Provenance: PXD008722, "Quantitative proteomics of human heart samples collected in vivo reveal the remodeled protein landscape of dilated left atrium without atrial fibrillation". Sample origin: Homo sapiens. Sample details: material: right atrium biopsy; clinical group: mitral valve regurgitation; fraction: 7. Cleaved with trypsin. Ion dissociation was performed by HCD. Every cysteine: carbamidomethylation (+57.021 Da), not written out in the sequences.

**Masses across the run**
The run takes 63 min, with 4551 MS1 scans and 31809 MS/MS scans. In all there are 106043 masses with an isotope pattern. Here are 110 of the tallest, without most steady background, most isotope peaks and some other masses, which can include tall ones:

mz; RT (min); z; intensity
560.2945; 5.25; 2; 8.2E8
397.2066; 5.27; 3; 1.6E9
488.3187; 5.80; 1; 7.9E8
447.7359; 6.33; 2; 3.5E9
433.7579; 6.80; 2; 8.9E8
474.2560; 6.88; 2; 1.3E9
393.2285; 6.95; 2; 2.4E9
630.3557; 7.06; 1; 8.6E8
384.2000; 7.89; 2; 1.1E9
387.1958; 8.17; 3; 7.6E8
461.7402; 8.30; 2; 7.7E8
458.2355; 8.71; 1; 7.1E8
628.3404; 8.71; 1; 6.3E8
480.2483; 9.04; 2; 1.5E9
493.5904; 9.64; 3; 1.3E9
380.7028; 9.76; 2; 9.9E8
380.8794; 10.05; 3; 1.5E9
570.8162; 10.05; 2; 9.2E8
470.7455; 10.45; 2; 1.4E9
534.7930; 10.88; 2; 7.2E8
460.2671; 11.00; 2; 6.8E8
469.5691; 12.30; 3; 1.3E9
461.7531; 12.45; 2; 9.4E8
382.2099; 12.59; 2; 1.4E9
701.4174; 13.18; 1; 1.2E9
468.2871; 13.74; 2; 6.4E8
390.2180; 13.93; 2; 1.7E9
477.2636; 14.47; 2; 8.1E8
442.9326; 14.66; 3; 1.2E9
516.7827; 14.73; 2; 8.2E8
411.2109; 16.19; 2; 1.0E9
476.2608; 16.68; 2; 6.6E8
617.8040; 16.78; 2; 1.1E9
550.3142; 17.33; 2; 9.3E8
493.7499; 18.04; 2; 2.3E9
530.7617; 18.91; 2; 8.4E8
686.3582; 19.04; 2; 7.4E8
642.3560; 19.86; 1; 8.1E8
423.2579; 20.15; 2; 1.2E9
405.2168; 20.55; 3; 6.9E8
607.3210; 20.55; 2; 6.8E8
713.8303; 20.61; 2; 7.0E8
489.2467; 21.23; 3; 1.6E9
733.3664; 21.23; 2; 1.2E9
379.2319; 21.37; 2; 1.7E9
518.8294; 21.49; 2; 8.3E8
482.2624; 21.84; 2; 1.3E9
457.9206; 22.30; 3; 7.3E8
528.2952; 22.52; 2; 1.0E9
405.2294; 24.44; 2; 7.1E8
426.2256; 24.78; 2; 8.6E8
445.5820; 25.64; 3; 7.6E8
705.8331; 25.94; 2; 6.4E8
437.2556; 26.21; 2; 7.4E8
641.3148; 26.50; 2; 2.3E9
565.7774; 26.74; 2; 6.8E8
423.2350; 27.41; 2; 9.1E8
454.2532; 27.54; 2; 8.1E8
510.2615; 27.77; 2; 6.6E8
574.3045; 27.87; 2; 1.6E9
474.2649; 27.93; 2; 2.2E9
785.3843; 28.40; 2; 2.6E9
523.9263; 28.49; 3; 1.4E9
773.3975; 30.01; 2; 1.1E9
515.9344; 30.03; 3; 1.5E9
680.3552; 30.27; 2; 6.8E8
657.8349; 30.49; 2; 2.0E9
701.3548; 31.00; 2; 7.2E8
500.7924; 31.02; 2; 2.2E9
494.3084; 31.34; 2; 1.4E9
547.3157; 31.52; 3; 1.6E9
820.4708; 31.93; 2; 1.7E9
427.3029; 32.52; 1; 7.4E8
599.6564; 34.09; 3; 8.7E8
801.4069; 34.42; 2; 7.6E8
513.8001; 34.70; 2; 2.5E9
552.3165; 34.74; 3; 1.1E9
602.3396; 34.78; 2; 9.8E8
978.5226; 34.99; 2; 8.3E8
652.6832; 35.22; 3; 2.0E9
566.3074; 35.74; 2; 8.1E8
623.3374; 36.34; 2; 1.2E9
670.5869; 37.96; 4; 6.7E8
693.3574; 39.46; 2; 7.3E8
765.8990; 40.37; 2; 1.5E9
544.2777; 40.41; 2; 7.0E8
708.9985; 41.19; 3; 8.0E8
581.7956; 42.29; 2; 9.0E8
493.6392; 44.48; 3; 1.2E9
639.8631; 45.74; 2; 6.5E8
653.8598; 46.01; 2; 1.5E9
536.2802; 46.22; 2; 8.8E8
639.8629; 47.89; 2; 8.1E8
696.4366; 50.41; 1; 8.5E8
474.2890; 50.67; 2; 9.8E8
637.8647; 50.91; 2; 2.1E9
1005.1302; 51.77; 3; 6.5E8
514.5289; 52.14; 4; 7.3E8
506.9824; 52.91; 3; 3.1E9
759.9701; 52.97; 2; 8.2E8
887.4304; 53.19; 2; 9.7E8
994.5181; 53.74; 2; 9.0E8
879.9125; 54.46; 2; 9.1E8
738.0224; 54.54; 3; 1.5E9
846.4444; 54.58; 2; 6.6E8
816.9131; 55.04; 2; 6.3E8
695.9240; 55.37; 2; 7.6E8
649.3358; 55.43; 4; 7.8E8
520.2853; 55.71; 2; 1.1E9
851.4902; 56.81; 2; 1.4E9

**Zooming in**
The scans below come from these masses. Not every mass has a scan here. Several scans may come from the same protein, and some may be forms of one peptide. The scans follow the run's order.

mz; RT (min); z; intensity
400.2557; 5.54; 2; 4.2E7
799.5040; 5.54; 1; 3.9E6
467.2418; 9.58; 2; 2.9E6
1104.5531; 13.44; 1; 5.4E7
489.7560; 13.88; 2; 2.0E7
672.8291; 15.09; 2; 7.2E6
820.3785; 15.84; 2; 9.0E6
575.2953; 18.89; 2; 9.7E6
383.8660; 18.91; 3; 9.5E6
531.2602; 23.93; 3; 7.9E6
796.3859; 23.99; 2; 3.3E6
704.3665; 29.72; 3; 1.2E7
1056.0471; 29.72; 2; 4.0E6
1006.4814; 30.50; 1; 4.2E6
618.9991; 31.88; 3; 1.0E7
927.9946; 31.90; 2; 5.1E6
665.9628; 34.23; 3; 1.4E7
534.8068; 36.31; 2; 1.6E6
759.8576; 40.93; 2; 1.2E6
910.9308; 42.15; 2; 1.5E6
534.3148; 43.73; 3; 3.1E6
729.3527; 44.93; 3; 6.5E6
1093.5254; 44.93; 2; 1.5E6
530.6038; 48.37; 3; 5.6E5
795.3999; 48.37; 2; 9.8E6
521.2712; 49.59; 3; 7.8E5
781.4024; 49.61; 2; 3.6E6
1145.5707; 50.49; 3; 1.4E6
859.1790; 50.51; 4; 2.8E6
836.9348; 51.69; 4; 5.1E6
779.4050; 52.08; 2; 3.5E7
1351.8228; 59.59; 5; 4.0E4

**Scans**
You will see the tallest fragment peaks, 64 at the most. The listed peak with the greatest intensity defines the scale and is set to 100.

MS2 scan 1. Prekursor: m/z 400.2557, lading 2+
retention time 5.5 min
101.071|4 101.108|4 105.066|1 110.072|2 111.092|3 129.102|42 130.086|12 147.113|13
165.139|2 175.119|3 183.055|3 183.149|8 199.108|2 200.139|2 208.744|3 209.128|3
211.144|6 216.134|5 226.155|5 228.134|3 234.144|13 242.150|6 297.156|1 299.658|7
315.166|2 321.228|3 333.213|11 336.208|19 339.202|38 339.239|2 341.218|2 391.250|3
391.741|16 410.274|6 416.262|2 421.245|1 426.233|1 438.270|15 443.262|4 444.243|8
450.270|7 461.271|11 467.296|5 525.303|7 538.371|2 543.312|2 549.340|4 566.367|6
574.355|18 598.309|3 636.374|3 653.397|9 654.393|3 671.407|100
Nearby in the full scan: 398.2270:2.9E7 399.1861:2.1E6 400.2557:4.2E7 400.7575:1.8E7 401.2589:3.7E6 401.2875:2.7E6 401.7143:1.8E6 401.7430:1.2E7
Interpreted peaks:
  147.113 y1 +K
  234.144 y2 +S
  333.213 y3 +V
  461.271 y4 +Q
  574.355 y5 +L
  671.407 y6 +P
  336.208 y6^2
  226.155 b2 +KP
  339.239 b3 +L
  467.296 b4 +Q
  566.367 b5 +V
  653.397 b6 +S
  129.102 y1-H2O
  130.086 y1-NH3
  216.134 y2-H2O
  443.262 y4-H2O
  444.243 y4-NH3
  209.128 b2-NH3
  321.228 b3-H2O
  450.270 b4-NH3
  549.340 b5-NH3
  636.374 b6-NH3
  101.108 a1
  538.371 a5
  391.250 p-H2O^2
  391.741 p-NH3^2
  183.149 PL-CO internal
  200.139 QV-CO internal
  211.144 PL internal
  228.134 QV internal
  242.150 LQ internal
  297.156 QVS-H2O internal
  315.166 QVS internal
  339.202 PLQ internal
  341.218 LQV internal
  438.270 PLQV internal
  525.303 PLQVS internal
  101.071 Q immonium
Peptide: KPLQVSK
Confidence: very high, 99%

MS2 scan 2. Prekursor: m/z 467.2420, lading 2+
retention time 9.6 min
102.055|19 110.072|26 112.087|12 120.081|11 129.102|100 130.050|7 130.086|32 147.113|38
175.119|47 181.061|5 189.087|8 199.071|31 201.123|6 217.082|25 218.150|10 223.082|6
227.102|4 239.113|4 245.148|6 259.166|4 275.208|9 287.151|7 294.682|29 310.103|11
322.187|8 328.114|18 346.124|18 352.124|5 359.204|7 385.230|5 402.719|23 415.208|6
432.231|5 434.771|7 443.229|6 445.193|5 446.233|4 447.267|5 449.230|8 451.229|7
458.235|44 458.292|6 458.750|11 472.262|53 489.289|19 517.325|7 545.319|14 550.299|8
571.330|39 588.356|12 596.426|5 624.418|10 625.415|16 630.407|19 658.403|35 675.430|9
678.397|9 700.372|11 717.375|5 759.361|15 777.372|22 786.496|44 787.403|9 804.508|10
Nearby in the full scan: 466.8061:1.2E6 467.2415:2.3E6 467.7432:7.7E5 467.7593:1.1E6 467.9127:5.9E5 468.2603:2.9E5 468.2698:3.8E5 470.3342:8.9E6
Interpreted peaks:
  175.119 y1 +R
  489.289 y4 +SAR
  245.148 y4^2
  588.356 y5 +V
  294.682 y5^2
  359.204 y6^2 +E
  402.719 y7^2 +S
  130.050 b1 +(ac)-S
  217.082 b2 +S
  346.124 b3 +E
  445.193 b4 +V
  759.361 b7 +SAR
  385.230 y3-NH3
  472.262 y4-NH3
  571.330 y5-NH3
  700.372 y6-NH3
  787.403 y7-NH3
  199.071 b2-H2O
  328.114 b3-H2O
  102.055 a1
  189.087 a2
  458.235 p-H2O^2
  112.087 R-NH3 immonium
Peptide: (ac)-SSEVSARR
Confidence: very high, 99%

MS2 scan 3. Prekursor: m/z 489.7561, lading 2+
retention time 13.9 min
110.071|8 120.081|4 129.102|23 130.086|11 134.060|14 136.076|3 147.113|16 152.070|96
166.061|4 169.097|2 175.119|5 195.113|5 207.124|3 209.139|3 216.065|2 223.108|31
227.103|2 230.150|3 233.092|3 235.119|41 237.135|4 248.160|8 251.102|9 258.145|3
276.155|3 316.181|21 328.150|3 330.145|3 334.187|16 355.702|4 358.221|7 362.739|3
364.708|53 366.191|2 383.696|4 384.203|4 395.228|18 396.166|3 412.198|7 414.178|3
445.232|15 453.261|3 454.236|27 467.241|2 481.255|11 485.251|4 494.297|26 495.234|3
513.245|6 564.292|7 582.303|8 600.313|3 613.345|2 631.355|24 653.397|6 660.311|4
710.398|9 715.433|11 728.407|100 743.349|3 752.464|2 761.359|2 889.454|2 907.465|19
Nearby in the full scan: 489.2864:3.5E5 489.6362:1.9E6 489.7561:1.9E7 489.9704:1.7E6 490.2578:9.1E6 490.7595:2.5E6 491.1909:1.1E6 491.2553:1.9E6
Interpreted peaks: none made
Peptide: no confident match

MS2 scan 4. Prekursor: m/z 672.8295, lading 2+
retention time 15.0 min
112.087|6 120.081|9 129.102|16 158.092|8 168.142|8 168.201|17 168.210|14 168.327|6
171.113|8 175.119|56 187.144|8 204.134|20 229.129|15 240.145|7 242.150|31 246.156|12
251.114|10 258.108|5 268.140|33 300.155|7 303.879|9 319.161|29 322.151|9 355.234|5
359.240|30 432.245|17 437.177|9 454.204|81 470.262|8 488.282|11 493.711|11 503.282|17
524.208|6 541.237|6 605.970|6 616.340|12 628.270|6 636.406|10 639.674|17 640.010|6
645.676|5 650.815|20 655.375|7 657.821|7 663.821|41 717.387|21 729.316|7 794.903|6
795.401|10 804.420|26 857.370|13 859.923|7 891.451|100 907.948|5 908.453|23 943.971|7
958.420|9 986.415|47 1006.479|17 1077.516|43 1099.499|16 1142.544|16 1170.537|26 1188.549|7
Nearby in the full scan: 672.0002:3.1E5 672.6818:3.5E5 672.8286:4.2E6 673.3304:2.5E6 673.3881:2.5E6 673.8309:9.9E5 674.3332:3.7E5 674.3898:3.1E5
Interpreted peaks:
  175.119 y1 +R
  246.156 y2 +A
  359.240 y3 +L
  488.282 y4 +E
  616.340 y5 +Q
  717.387 y6 +T
  804.420 y7 +S
  891.451 y8 +S
  1006.479 y9 +D
  1077.516 y10 +A
  268.140 b2 +(pyro)-QR
  454.204 b4 +AD
  541.237 b5 +S
  628.270 b6 +S
  729.316 b7 +T
  857.370 b8 +Q
  986.415 b9 +E
  493.711 b9^2
  1099.499 b10 +L
  1170.537 b11 +A
  158.092 y1-NH3
  229.129 y2-NH3
  251.114 b2-NH3
  322.151 b3-NH3
  437.177 b4-NH3
  524.208 b5-NH3
  240.145 a2
  958.420 a9
  1142.544 a11
  663.821 p-H2O^2
  258.108 QE internal
  112.087 R-NH3 immonium
Peptide: (pyro)-QRADSSTQELAR
Confidence: very high, 99%

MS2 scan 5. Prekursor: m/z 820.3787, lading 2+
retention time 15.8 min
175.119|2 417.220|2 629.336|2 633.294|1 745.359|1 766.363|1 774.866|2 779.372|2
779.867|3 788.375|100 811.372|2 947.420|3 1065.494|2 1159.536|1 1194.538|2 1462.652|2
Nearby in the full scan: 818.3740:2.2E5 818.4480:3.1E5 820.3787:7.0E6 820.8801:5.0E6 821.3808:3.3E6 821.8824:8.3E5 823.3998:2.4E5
Interpreted peaks:
  175.119 y1 +R
  417.220 y3 +NQ
  633.294 y5 +SE
  1065.494 y8 +TW(diox)L
  1194.538 y9 +E
  947.420 y7-NH3
  1159.536 b10-CH4SO
  788.375 p-CH4SO^2
  811.372 p-H2O^2
Peptide: AAM(ox)RETW(diox)LSENQR
Confidence: low, 40%
Also possible: another sequence or form [low, 60%]

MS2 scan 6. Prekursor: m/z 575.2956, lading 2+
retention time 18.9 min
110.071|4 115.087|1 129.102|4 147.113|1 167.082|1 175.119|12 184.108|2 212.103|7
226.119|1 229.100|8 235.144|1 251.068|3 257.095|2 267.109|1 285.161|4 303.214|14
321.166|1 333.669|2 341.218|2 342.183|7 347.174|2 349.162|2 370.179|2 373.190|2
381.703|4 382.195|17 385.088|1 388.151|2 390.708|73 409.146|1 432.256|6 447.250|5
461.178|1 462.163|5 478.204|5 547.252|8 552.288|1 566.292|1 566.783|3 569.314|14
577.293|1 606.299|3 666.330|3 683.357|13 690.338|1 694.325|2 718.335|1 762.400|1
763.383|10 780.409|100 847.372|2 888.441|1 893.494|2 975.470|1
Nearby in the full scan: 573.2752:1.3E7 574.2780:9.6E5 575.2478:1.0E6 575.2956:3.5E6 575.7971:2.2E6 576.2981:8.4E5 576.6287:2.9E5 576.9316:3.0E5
Interpreted peaks:
  175.119 y1 +R
  303.214 y2 +K
  547.252 b5
  847.372 b7 +WN
  975.470 b8 +K
  683.357 y5-NH3
  342.183 y5-NH3^2
  566.292 p-H2O^2
  566.783 p-NH3^2
Peptide: KSSM(ox)PWNKR
Confidence: high, 90%

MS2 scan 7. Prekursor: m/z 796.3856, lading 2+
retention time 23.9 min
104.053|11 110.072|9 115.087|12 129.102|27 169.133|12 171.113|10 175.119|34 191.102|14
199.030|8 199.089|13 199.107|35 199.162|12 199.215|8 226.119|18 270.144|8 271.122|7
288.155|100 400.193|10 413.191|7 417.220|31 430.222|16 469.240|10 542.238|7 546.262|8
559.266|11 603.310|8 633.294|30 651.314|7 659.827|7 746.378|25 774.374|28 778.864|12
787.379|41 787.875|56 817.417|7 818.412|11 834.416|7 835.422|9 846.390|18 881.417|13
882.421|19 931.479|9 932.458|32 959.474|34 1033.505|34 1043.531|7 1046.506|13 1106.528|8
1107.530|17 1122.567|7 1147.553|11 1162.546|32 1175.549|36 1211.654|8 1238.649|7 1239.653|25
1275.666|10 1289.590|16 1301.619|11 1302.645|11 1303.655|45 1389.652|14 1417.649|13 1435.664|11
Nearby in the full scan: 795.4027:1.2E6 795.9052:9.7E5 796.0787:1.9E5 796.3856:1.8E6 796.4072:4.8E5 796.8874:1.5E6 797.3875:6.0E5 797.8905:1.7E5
Interpreted peaks:
  175.119 y1 +R
  417.220 y3 +NQ
  546.262 y4 +E
  633.294 y5 +S
  746.378 y6 +L
  932.458 y7 +W
  1033.505 y8 +T
  1162.546 y9 +E
  659.827 y10^2 +R
  430.222 b4
  559.266 b5 +E
  846.390 b7 +TW
  959.474 b8 +L
  1046.506 b9 +S
  1175.549 b10 +E
  1289.590 b11 +N
  1417.649 b12 +Q
  400.193 y3-NH3
  1301.619 y10-NH3
  651.314 y10-NH3^2
  413.191 b4-NH3
  542.238 b5-NH3
  115.087 a2
  931.479 a8
  1147.553 a10
  1389.652 a12
  787.379 p-H2O^2
  787.875 p-NH3^2
  104.053 M immonium
Peptide: AAMRETWLSENQR
Confidence: very high, 99%

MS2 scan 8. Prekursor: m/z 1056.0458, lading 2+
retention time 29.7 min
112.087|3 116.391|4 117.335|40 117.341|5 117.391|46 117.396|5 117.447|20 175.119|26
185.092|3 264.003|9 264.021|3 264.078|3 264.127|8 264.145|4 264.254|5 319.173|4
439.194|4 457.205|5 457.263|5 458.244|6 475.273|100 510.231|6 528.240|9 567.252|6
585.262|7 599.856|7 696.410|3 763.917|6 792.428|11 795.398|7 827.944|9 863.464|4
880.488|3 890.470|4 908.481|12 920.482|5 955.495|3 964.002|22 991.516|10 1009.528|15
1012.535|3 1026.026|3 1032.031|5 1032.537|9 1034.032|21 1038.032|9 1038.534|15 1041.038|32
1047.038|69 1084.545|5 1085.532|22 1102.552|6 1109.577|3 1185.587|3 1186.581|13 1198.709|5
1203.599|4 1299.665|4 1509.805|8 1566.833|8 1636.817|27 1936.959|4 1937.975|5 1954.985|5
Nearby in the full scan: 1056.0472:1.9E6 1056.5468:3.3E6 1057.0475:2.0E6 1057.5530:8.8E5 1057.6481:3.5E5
Interpreted peaks:
  175.119 y1 +R
  475.273 y4 +GSR
  1102.552 y10
  1203.599 y11 +T
  763.917 y14^2 +PLL
  792.428 y15^2 +G
  827.944 y16^2 +A
  863.464 y17^2 +A
  920.482 y19^2 +GG
  964.002 y20^2 +S
  1012.535 y21^2 +P
  185.092 b2 +SP
  457.205 b6
  528.240 b7 +A
  585.262 b8 +G
  795.398 b10 +PL
  908.481 b11 +L
  1009.528 b12 +T
  1636.817 b18
  1936.959 b21 +GSR
  457.263 y4-H2O
  458.244 y4-NH3
  1084.545 y10-H2O
  1085.532 y10-NH3
  1185.587 y11-H2O
  1186.581 y11-NH3
  1299.665 y12-NH3
  1509.805 y14-NH3
  1566.833 y15-NH3
  955.495 y20-NH3^2
  439.194 b6-H2O
  510.231 b7-H2O
  567.252 b8-H2O
  890.470 b11-H2O
  991.516 b12-H2O
  880.488 a11
  1047.038 p-H2O^2
  112.087 R-NH3 immonium
  1937.975 b21 isotope
Peptide: SPSGGAAGPLLTPSQSLDGSRR
Confidence: very high, 99%

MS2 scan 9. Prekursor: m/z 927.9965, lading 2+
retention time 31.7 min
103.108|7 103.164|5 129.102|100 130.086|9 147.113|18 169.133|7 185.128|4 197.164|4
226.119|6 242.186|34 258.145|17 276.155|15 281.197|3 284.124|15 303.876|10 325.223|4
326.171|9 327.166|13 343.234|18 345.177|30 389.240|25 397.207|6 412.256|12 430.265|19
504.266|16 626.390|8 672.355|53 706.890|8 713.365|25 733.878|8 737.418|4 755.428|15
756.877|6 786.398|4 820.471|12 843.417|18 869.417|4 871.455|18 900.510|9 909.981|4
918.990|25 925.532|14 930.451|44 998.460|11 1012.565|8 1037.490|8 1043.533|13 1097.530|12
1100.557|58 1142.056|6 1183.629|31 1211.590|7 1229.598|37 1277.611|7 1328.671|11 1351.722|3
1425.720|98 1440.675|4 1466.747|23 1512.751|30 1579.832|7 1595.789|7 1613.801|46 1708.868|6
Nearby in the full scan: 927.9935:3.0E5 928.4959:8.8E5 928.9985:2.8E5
Interpreted peaks:
  147.113 y1 +K
  276.155 y2 +E
  389.240 y3 +L
  504.266 y4 +D
  672.355 y6 +PA
  786.398 y7 +N
  843.417 y8 +G
  930.451 y9 +S
  1043.533 y10 +L
  1100.557 y11 +G
  1229.598 y12 +E
  1328.671 y13 +V
  1425.720 y14 +P
  713.365 y14^2
  1512.751 y15 +S
  756.877 y15^2
  1613.801 y16 +T
  871.455 y17^2 +K
  242.186 b2 +LK
  343.234 b3 +T
  430.265 b4 +S
  626.390 b6 +PV
  755.428 b7 +E
  925.532 b9 +GL
  1012.565 b10 +S
  1183.629 b12 +GN
  1351.722 b14 +PA
  1466.747 b15 +D
  733.878 b15^2
  1579.832 b16 +L
  1708.868 b17 +E
  129.102 y1-H2O
  130.086 y1-NH3
  258.145 y2-H2O
  1211.590 y12-H2O
  1595.789 y16-H2O
  325.223 b3-H2O
  412.256 b4-H2O
  737.418 b7-H2O
  918.990 p-H2O^2
  284.124 PAD internal
  326.171 PVE internal
  397.207 PADL internal
Peptide: LKTSPVEGLSGNPADLEK
Confidence: very high, 99%

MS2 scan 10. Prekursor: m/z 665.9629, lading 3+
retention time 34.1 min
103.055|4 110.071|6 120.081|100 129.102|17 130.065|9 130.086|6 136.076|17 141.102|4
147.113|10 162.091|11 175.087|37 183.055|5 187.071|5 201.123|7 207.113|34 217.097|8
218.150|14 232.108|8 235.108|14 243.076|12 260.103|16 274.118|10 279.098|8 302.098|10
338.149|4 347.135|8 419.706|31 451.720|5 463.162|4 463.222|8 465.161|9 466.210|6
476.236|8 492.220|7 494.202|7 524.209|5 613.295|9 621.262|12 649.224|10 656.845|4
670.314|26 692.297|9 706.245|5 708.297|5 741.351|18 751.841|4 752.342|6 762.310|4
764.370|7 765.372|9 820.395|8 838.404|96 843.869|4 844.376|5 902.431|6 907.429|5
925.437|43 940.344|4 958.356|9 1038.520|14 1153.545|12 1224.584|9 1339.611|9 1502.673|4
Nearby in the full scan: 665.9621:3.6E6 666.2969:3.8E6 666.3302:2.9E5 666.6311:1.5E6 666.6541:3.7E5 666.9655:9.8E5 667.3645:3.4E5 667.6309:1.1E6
Interpreted peaks: none made
Peptide: none found

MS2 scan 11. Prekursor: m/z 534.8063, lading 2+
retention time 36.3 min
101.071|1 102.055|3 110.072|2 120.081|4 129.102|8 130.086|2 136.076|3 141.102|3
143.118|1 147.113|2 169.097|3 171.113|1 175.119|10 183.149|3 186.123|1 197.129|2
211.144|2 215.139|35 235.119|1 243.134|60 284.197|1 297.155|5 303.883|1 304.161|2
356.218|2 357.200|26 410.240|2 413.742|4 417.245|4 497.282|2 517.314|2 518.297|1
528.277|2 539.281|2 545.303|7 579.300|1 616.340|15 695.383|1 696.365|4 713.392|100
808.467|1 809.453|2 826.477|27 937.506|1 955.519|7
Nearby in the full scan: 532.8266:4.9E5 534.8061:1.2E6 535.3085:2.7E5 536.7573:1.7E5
Interpreted peaks:
  175.119 y1 +R
  304.161 y2 +E
  417.245 y3 +L
  545.303 y4 +Q
  616.340 y5 +A
  713.392 y6 +P
  357.200 y6^2
  826.477 y7 +L
  413.742 y7^2
  955.519 y8 +E
  243.134 b2 +LE
  356.218 b3 +L
  528.277 y4-NH3
  695.383 y6-H2O
  696.365 y6-NH3
  808.467 y7-H2O
  809.453 y7-NH3
  937.506 y8-H2O
  215.139 a2
  141.102 PA-CO internal
  169.097 PA internal
  183.149 LP-CO internal
  211.144 LP internal
  297.155 PAQ internal
  410.240 LPAQ internal
  539.281 PAQLE internal
  101.071 Q immonium
  102.055 E immonium
Peptide: LELPAQLER
Confidence: very high, 99%

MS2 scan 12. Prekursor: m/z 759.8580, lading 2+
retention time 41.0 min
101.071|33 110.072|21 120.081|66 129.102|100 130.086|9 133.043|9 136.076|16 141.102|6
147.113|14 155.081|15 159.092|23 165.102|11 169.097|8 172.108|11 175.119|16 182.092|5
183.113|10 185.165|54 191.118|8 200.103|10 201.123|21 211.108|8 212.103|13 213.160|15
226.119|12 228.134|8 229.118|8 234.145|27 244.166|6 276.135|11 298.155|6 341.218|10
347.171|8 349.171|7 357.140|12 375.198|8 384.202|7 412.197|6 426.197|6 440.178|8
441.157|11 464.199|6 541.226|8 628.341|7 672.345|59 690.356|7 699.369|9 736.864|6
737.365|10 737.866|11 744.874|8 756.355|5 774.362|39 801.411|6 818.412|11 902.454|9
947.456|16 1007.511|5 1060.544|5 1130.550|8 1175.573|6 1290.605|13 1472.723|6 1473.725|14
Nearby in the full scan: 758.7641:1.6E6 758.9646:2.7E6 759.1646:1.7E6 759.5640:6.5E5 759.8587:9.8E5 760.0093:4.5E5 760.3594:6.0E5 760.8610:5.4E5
Interpreted peaks:
  175.119 y1 +R
  375.198 y3 +AE
  690.356 y5 +W(ox)I
  818.412 y6 +Q
  947.456 y7 +E
  1060.544 y8 +L
  1175.573 y9 +D
  1290.605 y10 +D
  229.118 b2 +EV
  672.345 y5-H2O
  211.108 b2-H2O
  441.157 b4-H2O
  201.123 a2
  101.071 Q immonium
  159.092 W immonium
Peptide: EVDDLEQW(ox)IAER
Confidence: moderate, 75%
Also possible: another sequence or form [very low, 25%]

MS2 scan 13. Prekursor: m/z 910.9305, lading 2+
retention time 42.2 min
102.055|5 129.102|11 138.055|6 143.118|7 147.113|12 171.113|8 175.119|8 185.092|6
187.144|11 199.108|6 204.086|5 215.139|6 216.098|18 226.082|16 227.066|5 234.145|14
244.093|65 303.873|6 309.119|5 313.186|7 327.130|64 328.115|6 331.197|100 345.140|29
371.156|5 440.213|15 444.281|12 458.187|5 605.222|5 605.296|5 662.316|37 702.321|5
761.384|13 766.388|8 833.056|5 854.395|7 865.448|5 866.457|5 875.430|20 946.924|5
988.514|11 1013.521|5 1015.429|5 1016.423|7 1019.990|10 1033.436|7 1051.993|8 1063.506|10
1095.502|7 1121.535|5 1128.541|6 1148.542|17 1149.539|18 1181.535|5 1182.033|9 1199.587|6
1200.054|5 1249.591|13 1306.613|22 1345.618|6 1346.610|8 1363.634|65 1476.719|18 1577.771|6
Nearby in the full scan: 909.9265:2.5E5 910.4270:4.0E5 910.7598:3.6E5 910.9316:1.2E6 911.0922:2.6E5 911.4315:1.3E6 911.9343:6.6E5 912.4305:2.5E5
Interpreted peaks: none made
Peptide: no reliable match

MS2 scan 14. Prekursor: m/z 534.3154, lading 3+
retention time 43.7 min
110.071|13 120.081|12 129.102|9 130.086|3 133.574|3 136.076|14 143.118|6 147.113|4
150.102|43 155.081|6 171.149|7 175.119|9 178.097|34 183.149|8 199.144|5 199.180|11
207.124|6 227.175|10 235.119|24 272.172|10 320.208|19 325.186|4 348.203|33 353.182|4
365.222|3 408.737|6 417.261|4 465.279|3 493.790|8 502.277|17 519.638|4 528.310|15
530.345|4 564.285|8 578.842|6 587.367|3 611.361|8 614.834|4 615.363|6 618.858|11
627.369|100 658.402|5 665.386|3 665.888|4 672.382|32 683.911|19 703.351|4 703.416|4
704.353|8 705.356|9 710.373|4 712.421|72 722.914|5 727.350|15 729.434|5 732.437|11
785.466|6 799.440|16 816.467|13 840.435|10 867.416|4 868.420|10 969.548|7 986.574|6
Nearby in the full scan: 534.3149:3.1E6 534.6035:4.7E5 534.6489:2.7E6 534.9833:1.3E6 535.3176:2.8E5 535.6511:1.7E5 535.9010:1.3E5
Interpreted peaks: none made
Peptide: unknown

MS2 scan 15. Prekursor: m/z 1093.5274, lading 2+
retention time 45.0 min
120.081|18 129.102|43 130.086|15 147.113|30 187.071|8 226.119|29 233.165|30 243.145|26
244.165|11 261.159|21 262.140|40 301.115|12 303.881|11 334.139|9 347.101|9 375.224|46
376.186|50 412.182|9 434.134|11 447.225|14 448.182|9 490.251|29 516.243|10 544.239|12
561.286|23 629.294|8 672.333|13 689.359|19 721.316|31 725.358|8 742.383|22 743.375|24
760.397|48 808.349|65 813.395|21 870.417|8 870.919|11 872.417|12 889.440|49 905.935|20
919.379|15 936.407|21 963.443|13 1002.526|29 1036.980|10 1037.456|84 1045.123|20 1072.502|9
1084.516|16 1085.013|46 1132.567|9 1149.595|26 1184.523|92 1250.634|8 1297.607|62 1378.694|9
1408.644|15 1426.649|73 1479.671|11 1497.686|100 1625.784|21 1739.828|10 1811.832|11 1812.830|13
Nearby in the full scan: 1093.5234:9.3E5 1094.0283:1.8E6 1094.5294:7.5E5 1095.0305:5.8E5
Interpreted peaks:
  147.113 y1 +K
  262.140 y2 +D
  375.224 y3 +L
  490.251 y4 +D
  561.286 y5 +A
  721.316 y6 +C
  808.349 y7 +S
  936.407 y8 +Q
  1037.456 y9 +T
  1184.523 y10 +F
  1297.607 y11 +L
  1426.649 y12 +E
  1497.686 y13 +A
  1739.828 y15 +NK
  870.417 y15^2
  905.935 y16^2 +A
  963.443 y17^2 +D
  1036.980 y18^2 +F
  261.159 b2 +LF
  376.186 b3 +D
  447.225 b4 +A
  689.359 b6 +NK
  760.397 b7 +A
  889.440 b8 +E
  1002.526 b9 +L
  1149.595 b10 +F
  1250.634 b11 +T
  1378.694 b12 +Q
  1811.832 b16
  129.102 y1-H2O
  130.086 y1-NH3
  919.379 y8-NH3
  1408.644 y12-H2O
  1479.671 y13-H2O
  544.239 b5-NH3
  672.333 b6-NH3
  742.383 b7-H2O
  743.375 b7-NH3
  872.417 b8-NH3
  1132.567 b10-NH3
  233.165 a2
  1084.516 p-H2O^2
  1085.013 p-NH3^2
  187.071 DA internal
  243.145 NK internal
  301.115 DAN internal
  334.139 FDA internal
  347.101 CAD internal
  434.134 SCAD internal
  448.182 FDAN internal
  120.081 F immonium
  870.919 y15^2 isotope
  1812.830 b16 isotope
Peptide: LFDANKAELFTQSCADLDK
Confidence: very high, 99%

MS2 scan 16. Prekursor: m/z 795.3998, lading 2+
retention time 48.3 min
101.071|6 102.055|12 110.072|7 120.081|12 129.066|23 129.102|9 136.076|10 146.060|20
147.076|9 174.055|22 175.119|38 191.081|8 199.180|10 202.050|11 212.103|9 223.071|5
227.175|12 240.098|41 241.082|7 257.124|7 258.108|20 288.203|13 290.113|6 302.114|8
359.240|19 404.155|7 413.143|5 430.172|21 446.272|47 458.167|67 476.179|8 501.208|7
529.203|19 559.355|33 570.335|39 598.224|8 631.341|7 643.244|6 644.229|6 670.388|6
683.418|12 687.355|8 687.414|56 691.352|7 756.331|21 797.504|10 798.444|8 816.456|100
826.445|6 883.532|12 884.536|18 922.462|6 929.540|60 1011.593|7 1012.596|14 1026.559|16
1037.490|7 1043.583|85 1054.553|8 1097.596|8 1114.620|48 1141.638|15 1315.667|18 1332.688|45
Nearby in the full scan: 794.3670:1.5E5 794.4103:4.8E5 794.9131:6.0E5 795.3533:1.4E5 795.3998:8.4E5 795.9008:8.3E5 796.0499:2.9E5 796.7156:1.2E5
Interpreted peaks:
  175.119 y1 +R
  288.203 y2 +I
  359.240 y3 +A
  446.272 y4 +S
  559.355 y5 +L
  687.414 y6 +Q
  816.456 y7 +E
  929.540 y8 +L
  1043.583 y9 +N
  1114.620 y10 +A
  1332.688 y11 +W(diox)
  258.108 b2 +EQ
  476.179 b3 +W(diox)
  670.388 y6-NH3
  798.444 y7-H2O
  1026.559 y9-NH3
  1097.596 y10-NH3
  1315.667 y11-NH3
  240.098 b2-H2O
  241.082 b2-NH3
  458.167 b3-H2O
  529.203 b4-H2O
  643.244 b5-H2O
  644.229 b5-NH3
  756.331 b6-H2O
  102.055 a1
  290.113 W(diox)A internal
  404.155 W(diox)AN internal
  101.071 Q immonium
Peptide: EQW(diox)ANLEQLSAIR
Confidence: high, 90%

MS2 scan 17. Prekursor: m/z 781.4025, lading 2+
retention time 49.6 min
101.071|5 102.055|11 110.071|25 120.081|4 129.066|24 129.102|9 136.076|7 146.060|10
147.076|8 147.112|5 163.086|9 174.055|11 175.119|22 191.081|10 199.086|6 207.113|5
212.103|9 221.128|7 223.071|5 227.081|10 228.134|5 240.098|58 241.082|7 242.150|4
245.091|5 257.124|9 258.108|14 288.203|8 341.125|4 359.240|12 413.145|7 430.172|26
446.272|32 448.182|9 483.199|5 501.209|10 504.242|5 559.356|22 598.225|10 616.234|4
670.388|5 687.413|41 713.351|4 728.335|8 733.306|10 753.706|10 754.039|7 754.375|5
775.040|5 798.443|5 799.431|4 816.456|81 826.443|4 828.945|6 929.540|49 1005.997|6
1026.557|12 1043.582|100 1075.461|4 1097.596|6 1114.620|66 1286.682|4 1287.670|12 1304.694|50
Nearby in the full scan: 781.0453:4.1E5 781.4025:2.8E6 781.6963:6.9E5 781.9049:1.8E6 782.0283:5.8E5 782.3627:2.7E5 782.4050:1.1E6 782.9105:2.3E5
Compared with scan 16, this peptide measures about 27.99 Da lighter. The peaks in common include that scan's y3, y4, y5, y6, y7, y8, y9 and y10. Moved by the same mass: scan 16's b3 to 448.182, y11 to 1304.694.
Interpreted peaks:
  175.119 y1 +R
  288.203 y2 +I
  359.240 y3 +A
  446.272 y4 +S
  559.356 y5 +L
  687.413 y6 +Q
  816.456 y7 +E
  929.540 y8 +L
  1043.582 y9 +N
  1114.620 y10 +A
  1304.694 y11 +W(kyn)
  258.108 b2 +EQ
  448.182 b3 +W(kyn)
  670.388 y6-NH3
  798.443 y7-H2O
  799.431 y7-NH3
  1026.557 y9-NH3
  1097.596 y10-NH3
  1286.682 y11-H2O
  1287.670 y11-NH3
  240.098 b2-H2O
  241.082 b2-NH3
  430.172 b3-H2O
  501.209 b4-H2O
  616.234 b5-NH3
  728.335 b6-H2O
  102.055 a1
  228.134 NL internal
  242.150 QL internal
  101.071 Q immonium
Peptide: EQW(kyn)ANLEQLSAIR
Confidence: high, 90%

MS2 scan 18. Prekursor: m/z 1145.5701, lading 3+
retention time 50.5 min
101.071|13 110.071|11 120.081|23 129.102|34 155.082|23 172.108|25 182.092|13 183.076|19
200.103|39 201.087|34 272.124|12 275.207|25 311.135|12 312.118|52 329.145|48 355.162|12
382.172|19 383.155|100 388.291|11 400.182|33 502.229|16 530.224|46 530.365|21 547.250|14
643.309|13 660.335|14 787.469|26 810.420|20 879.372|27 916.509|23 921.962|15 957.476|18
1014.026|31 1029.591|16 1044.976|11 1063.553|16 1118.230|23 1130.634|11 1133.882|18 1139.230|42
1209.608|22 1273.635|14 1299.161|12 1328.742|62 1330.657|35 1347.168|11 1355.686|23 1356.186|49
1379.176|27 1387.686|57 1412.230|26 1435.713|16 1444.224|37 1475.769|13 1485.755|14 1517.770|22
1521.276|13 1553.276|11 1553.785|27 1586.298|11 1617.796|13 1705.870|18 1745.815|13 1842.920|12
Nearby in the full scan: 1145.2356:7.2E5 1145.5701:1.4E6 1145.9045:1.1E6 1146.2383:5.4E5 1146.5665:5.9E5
Interpreted peaks:
  275.207 y2 +KK
  388.291 y3 +I
  530.365 y5 +AA
  787.469 y8 +GAE
  916.509 y9 +E
  1029.591 y10 +L
  1130.634 y11 +T
  1328.742 y13 +PT
  1475.769 y14 +M(ox)
  1705.870 y16 +TE
  1842.920 y17 +H
  921.962 y17^2
  957.476 y18^2 +A
  1014.026 y19^2 +L
  1063.553 y20^2 +V
  1209.608 y22^2 +EY
  1273.635 y23^2 +Q
  1330.657 y24^2 +N
  1387.686 y25^2 +N
  1444.224 y26^2 +L
  1517.770 y27^2 +F
  1553.276 y28^2 +A
  1617.796 y29^2 +E
  200.103 b2 +QA
  329.145 b3 +E
  400.182 b4 +A
  547.250 b5 +F
  660.335 b6 +L
  129.102 y1-H2O
  1355.686 y25-CH4SO^2
  1379.176 y25-NH3^2
  1412.230 y26-CH4SO^2
  1435.713 y26-NH3^2
  1485.755 y27-CH4SO^2
  1521.276 y28-CH4SO^2
  182.092 b2-H2O
  183.076 b2-NH3
  311.135 b3-H2O
  312.118 b3-NH3
  382.172 b4-H2O
  383.155 b4-NH3
  530.224 b5-NH3
  643.309 b6-NH3
  1044.976 b18-NH3^2
  101.071 a1
  172.108 a2
  1139.230 p-H2O^3
  201.087 AE internal
  272.124 AEA internal
  110.071 H immonium
  120.081 F immonium
  1356.186 y25-CH4SO^2 isotope
  1553.785 y28^2 isotope
Peptide: QAEAFLNNQEYVLAHTEM(ox)PTTLEGAEAAIKK selected as M+1
Confidence: very high, 99%

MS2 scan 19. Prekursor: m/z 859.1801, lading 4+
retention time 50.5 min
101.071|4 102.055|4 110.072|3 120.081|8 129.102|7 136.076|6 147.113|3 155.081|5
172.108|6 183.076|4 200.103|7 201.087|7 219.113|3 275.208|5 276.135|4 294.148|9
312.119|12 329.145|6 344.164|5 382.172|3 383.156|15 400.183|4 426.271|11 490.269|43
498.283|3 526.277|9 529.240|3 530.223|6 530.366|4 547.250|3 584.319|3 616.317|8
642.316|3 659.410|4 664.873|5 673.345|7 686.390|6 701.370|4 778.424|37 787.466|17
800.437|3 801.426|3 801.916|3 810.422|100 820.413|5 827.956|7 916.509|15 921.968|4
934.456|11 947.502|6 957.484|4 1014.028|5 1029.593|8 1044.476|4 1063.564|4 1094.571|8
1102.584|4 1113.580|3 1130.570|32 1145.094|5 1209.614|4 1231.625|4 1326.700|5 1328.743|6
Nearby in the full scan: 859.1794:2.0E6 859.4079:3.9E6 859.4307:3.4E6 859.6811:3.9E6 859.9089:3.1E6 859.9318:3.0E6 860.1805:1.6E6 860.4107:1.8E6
Interpreted peaks:
  147.113 y1 +K
  275.208 y2 +K
  530.366 y5 +AAI
  659.410 y6 +E
  787.466 y8 +GA
  916.509 y9 +E
  1029.593 y10 +L
  1328.743 y13 +PTT
  664.873 y13^2
  921.968 y17^2
  957.484 y18^2 +A
  1014.028 y19^2 +L
  1063.564 y20^2 +V
  1145.094 y21^2 +Y
  1209.614 y22^2 +E
  200.103 b2 +QA
  329.145 b3 +E
  400.183 b4 +A
  547.250 b5 +F
  129.102 y1-H2O
  183.076 b2-NH3
  312.119 b3-NH3
  382.172 b4-H2O
  383.156 b4-NH3
  529.240 b5-H2O
  530.223 b5-NH3
  1044.476 b18-H2O^2
  101.071 a1
  172.108 a2
  102.055 E immonium
  110.072 H immonium
  120.081 F immonium
  136.076 Y immonium
Peptide: QAEAFLNNQEYVLAHTEM(ox)PTTLEGAEAAIKK
Confidence: very high, 99%

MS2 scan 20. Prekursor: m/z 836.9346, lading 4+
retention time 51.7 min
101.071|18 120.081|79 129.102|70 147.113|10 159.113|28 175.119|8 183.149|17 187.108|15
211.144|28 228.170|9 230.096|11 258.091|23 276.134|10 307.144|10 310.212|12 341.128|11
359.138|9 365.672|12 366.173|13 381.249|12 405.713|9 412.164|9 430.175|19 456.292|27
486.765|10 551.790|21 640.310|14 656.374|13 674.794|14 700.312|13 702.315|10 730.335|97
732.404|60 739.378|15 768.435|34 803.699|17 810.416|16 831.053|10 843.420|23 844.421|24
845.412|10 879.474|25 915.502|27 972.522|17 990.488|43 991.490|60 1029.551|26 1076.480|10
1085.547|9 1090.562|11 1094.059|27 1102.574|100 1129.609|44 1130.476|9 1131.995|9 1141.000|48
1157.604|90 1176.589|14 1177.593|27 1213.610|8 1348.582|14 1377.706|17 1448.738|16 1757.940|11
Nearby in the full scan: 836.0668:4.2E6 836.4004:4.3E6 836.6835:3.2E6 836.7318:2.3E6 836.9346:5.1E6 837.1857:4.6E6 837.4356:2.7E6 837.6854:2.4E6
Interpreted peaks:
  147.113 y1 +K
  307.144 y2 +C
  732.404 y6
  1102.574 y9 +PCI
  551.790 y9^2
  1377.706 y11 +FQ
  1448.738 y12 +A
  1757.940 y15 +PLV
  879.474 y15^2
  1094.059 y19^2
  810.416 y22^3 +GGQ
  187.108 b2 +SV
  456.292 b4 +LR
  768.435 b7 +PSQ
  915.502 b8 +F
  972.522 b9 +G
  486.765 b9^2
  1029.551 b10 +G
  1157.604 b11 +Q
  129.102 y1-H2O
  1085.547 y9-NH3
  1213.610 y10-NH3
  1177.593 y21-H2O^2
  159.113 a2
  1129.609 a11
  183.149 PL-CO internal
  211.144 PL internal
  230.096 PC-CO internal
  258.091 PC internal
  276.134 QF internal
  310.212 PLV internal
  341.128 PCT-H2O internal
  359.138 PCT internal
  381.249 APLV internal
  430.175 PCTA internal
  640.310 PCTAPL internal
  656.374 PLVAFQ internal
  101.071 Q immonium
  120.081 F immonium
Peptide: SVLRPSQFGGQPCTAPLVAFQPCIPSKLCK selected as M+1
Confidence: high, 90%

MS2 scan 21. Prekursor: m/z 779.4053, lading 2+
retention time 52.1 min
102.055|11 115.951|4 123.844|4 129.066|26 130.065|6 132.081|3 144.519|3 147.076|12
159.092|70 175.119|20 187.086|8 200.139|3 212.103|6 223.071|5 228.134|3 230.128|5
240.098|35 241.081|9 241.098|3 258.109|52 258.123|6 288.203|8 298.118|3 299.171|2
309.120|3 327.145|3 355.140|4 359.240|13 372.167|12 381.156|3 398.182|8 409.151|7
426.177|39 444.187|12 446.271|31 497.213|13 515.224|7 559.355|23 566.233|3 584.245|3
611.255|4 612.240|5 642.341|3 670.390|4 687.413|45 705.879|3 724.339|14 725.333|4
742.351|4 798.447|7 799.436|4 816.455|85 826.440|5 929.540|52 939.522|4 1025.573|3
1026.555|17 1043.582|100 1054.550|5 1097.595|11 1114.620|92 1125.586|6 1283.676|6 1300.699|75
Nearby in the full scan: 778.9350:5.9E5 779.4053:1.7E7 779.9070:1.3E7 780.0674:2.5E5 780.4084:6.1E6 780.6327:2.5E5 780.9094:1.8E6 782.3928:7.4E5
Against scan 17, this peptide measures about 3.99 Da lighter. Shared peaks include scan 17's y3, y4, y5, y6, y7, y8, y9 and y10. Shifted by that mass: scan 17's b3 to 444.187, y11 to 1300.699.
Interpreted peaks:
  175.119 y1 +R
  288.203 y2 +I
  359.240 y3 +A
  446.271 y4 +S
  559.355 y5 +L
  687.413 y6 +Q
  816.455 y7 +E
  929.540 y8 +L
  1043.582 y9 +N
  1114.620 y10 +A
  1300.699 y11 +W
  258.109 b2 +EQ
  444.187 b3 +W
  515.224 b4 +A
  742.351 b6 +NL
  670.390 y6-NH3
  798.447 y7-H2O
  799.436 y7-NH3
  1025.573 y9-H2O
  1026.555 y9-NH3
  1097.595 y10-NH3
  1283.676 y11-NH3
  642.341 y11-NH3^2
  705.879 y12-H2O^2
  240.098 b2-H2O
  241.081 b2-NH3
  426.177 b3-H2O
  497.213 b4-H2O
  611.255 b5-H2O
  612.240 b5-NH3
  724.339 b6-H2O
  102.055 a1
  200.139 NL-CO internal
  228.134 NL internal
  230.128 WA-CO internal
  258.123 WA internal
  299.171 ANL internal
  372.167 WAN internal
  159.092 W immonium
Peptide: EQWANLEQLSAIR
Confidence: very high, 99%

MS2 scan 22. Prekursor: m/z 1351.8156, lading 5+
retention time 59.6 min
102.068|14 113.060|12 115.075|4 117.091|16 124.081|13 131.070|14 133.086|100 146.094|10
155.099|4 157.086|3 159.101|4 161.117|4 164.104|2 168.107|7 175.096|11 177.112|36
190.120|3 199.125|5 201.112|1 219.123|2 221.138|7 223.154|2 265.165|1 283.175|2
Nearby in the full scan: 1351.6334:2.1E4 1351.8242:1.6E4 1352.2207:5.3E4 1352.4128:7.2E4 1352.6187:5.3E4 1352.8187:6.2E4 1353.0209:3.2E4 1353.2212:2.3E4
Interpreted peaks: none made
Peptide: unassigned

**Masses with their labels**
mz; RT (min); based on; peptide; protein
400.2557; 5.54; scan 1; KPLQVSK; SYNPO2L
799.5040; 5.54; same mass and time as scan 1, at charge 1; KPLQVSK; SYNPO2L
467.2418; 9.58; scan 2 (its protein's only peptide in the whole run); (ac)-SSEVSARR; ZFYVE21 (rests on one peptide)
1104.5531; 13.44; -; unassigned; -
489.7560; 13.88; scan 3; unassigned; -
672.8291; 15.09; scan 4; (pyro)-QRADSSTQELAR; SYNPO2L
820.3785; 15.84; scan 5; AAM(ox)RETW(diox)LSENQR (only a guess); SPTBN1 (or a close relative), if the peptide is right
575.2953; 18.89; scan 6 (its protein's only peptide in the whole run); KSSM(ox)PWNKR; NSUN2 (rests on one peptide)
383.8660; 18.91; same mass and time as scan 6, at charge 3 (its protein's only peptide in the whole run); KSSM(ox)PWNKR; NSUN2 (rests on one peptide)
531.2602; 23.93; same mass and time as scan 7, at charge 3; AAMRETWLSENQR; SPTBN1 (or a close relative)
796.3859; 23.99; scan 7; AAMRETWLSENQR; SPTBN1 (or a close relative)
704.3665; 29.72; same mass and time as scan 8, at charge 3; SPSGGAAGPLLTPSQSLDGSRR; KCTD12
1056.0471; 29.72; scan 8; SPSGGAAGPLLTPSQSLDGSRR; KCTD12
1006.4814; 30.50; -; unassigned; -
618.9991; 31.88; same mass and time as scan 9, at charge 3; LKTSPVEGLSGNPADLEK; ATP2B4
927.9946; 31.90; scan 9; LKTSPVEGLSGNPADLEK; ATP2B4
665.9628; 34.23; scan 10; unassigned; -
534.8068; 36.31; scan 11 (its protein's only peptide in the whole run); LELPAQLER; CEFIP (rests on one peptide)
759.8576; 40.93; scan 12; EVDDLEQW(ox)IAER (uncertain); SPTBN1, if the peptide is right
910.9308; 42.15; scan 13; unassigned; -
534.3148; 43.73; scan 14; unassigned; -
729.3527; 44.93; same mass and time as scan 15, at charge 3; LFDANKAELFTQSCADLDK; SPTBN1
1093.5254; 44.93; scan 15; LFDANKAELFTQSCADLDK; SPTBN1
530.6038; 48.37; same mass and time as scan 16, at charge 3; EQW(diox)ANLEQLSAIR; SPTBN1
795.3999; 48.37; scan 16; EQW(diox)ANLEQLSAIR; SPTBN1
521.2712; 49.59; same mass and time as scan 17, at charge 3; EQW(kyn)ANLEQLSAIR; SPTBN1
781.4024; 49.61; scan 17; EQW(kyn)ANLEQLSAIR; SPTBN1
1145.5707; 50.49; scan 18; QAEAFLNNQEYVLAHTEM(ox)PTTLEGAEAAIKK selected as M+1; SPTBN1
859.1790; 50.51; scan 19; QAEAFLNNQEYVLAHTEM(ox)PTTLEGAEAAIKK; SPTBN1
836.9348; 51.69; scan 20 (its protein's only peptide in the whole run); SVLRPSQFGGQPCTAPLVAFQPCIPSKLCK selected as M+1; C6 (rests on one peptide)
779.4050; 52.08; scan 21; EQWANLEQLSAIR; SPTBN1
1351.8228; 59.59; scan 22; unassigned; -

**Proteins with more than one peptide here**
- Scans 1 and 4: 2 peptides of Synaptopodin 2-like protein (SYNPO2L, Q9H987). These scans cover residues 29-35 and 396-407 of its 977 residues.
- Scans 7, 15, 16, 17, 18, 19 and 21: 4 peptides of Spectrin beta chain, non-erythrocytic 1 (SPTBN1, Q01082). These scans cover residues 431-443, 724-736, 1180-1210 and 1376-1394 of its 2364 residues. 1 of the peptides could also come from a close relative. Scans 5 and 12 may belong here too.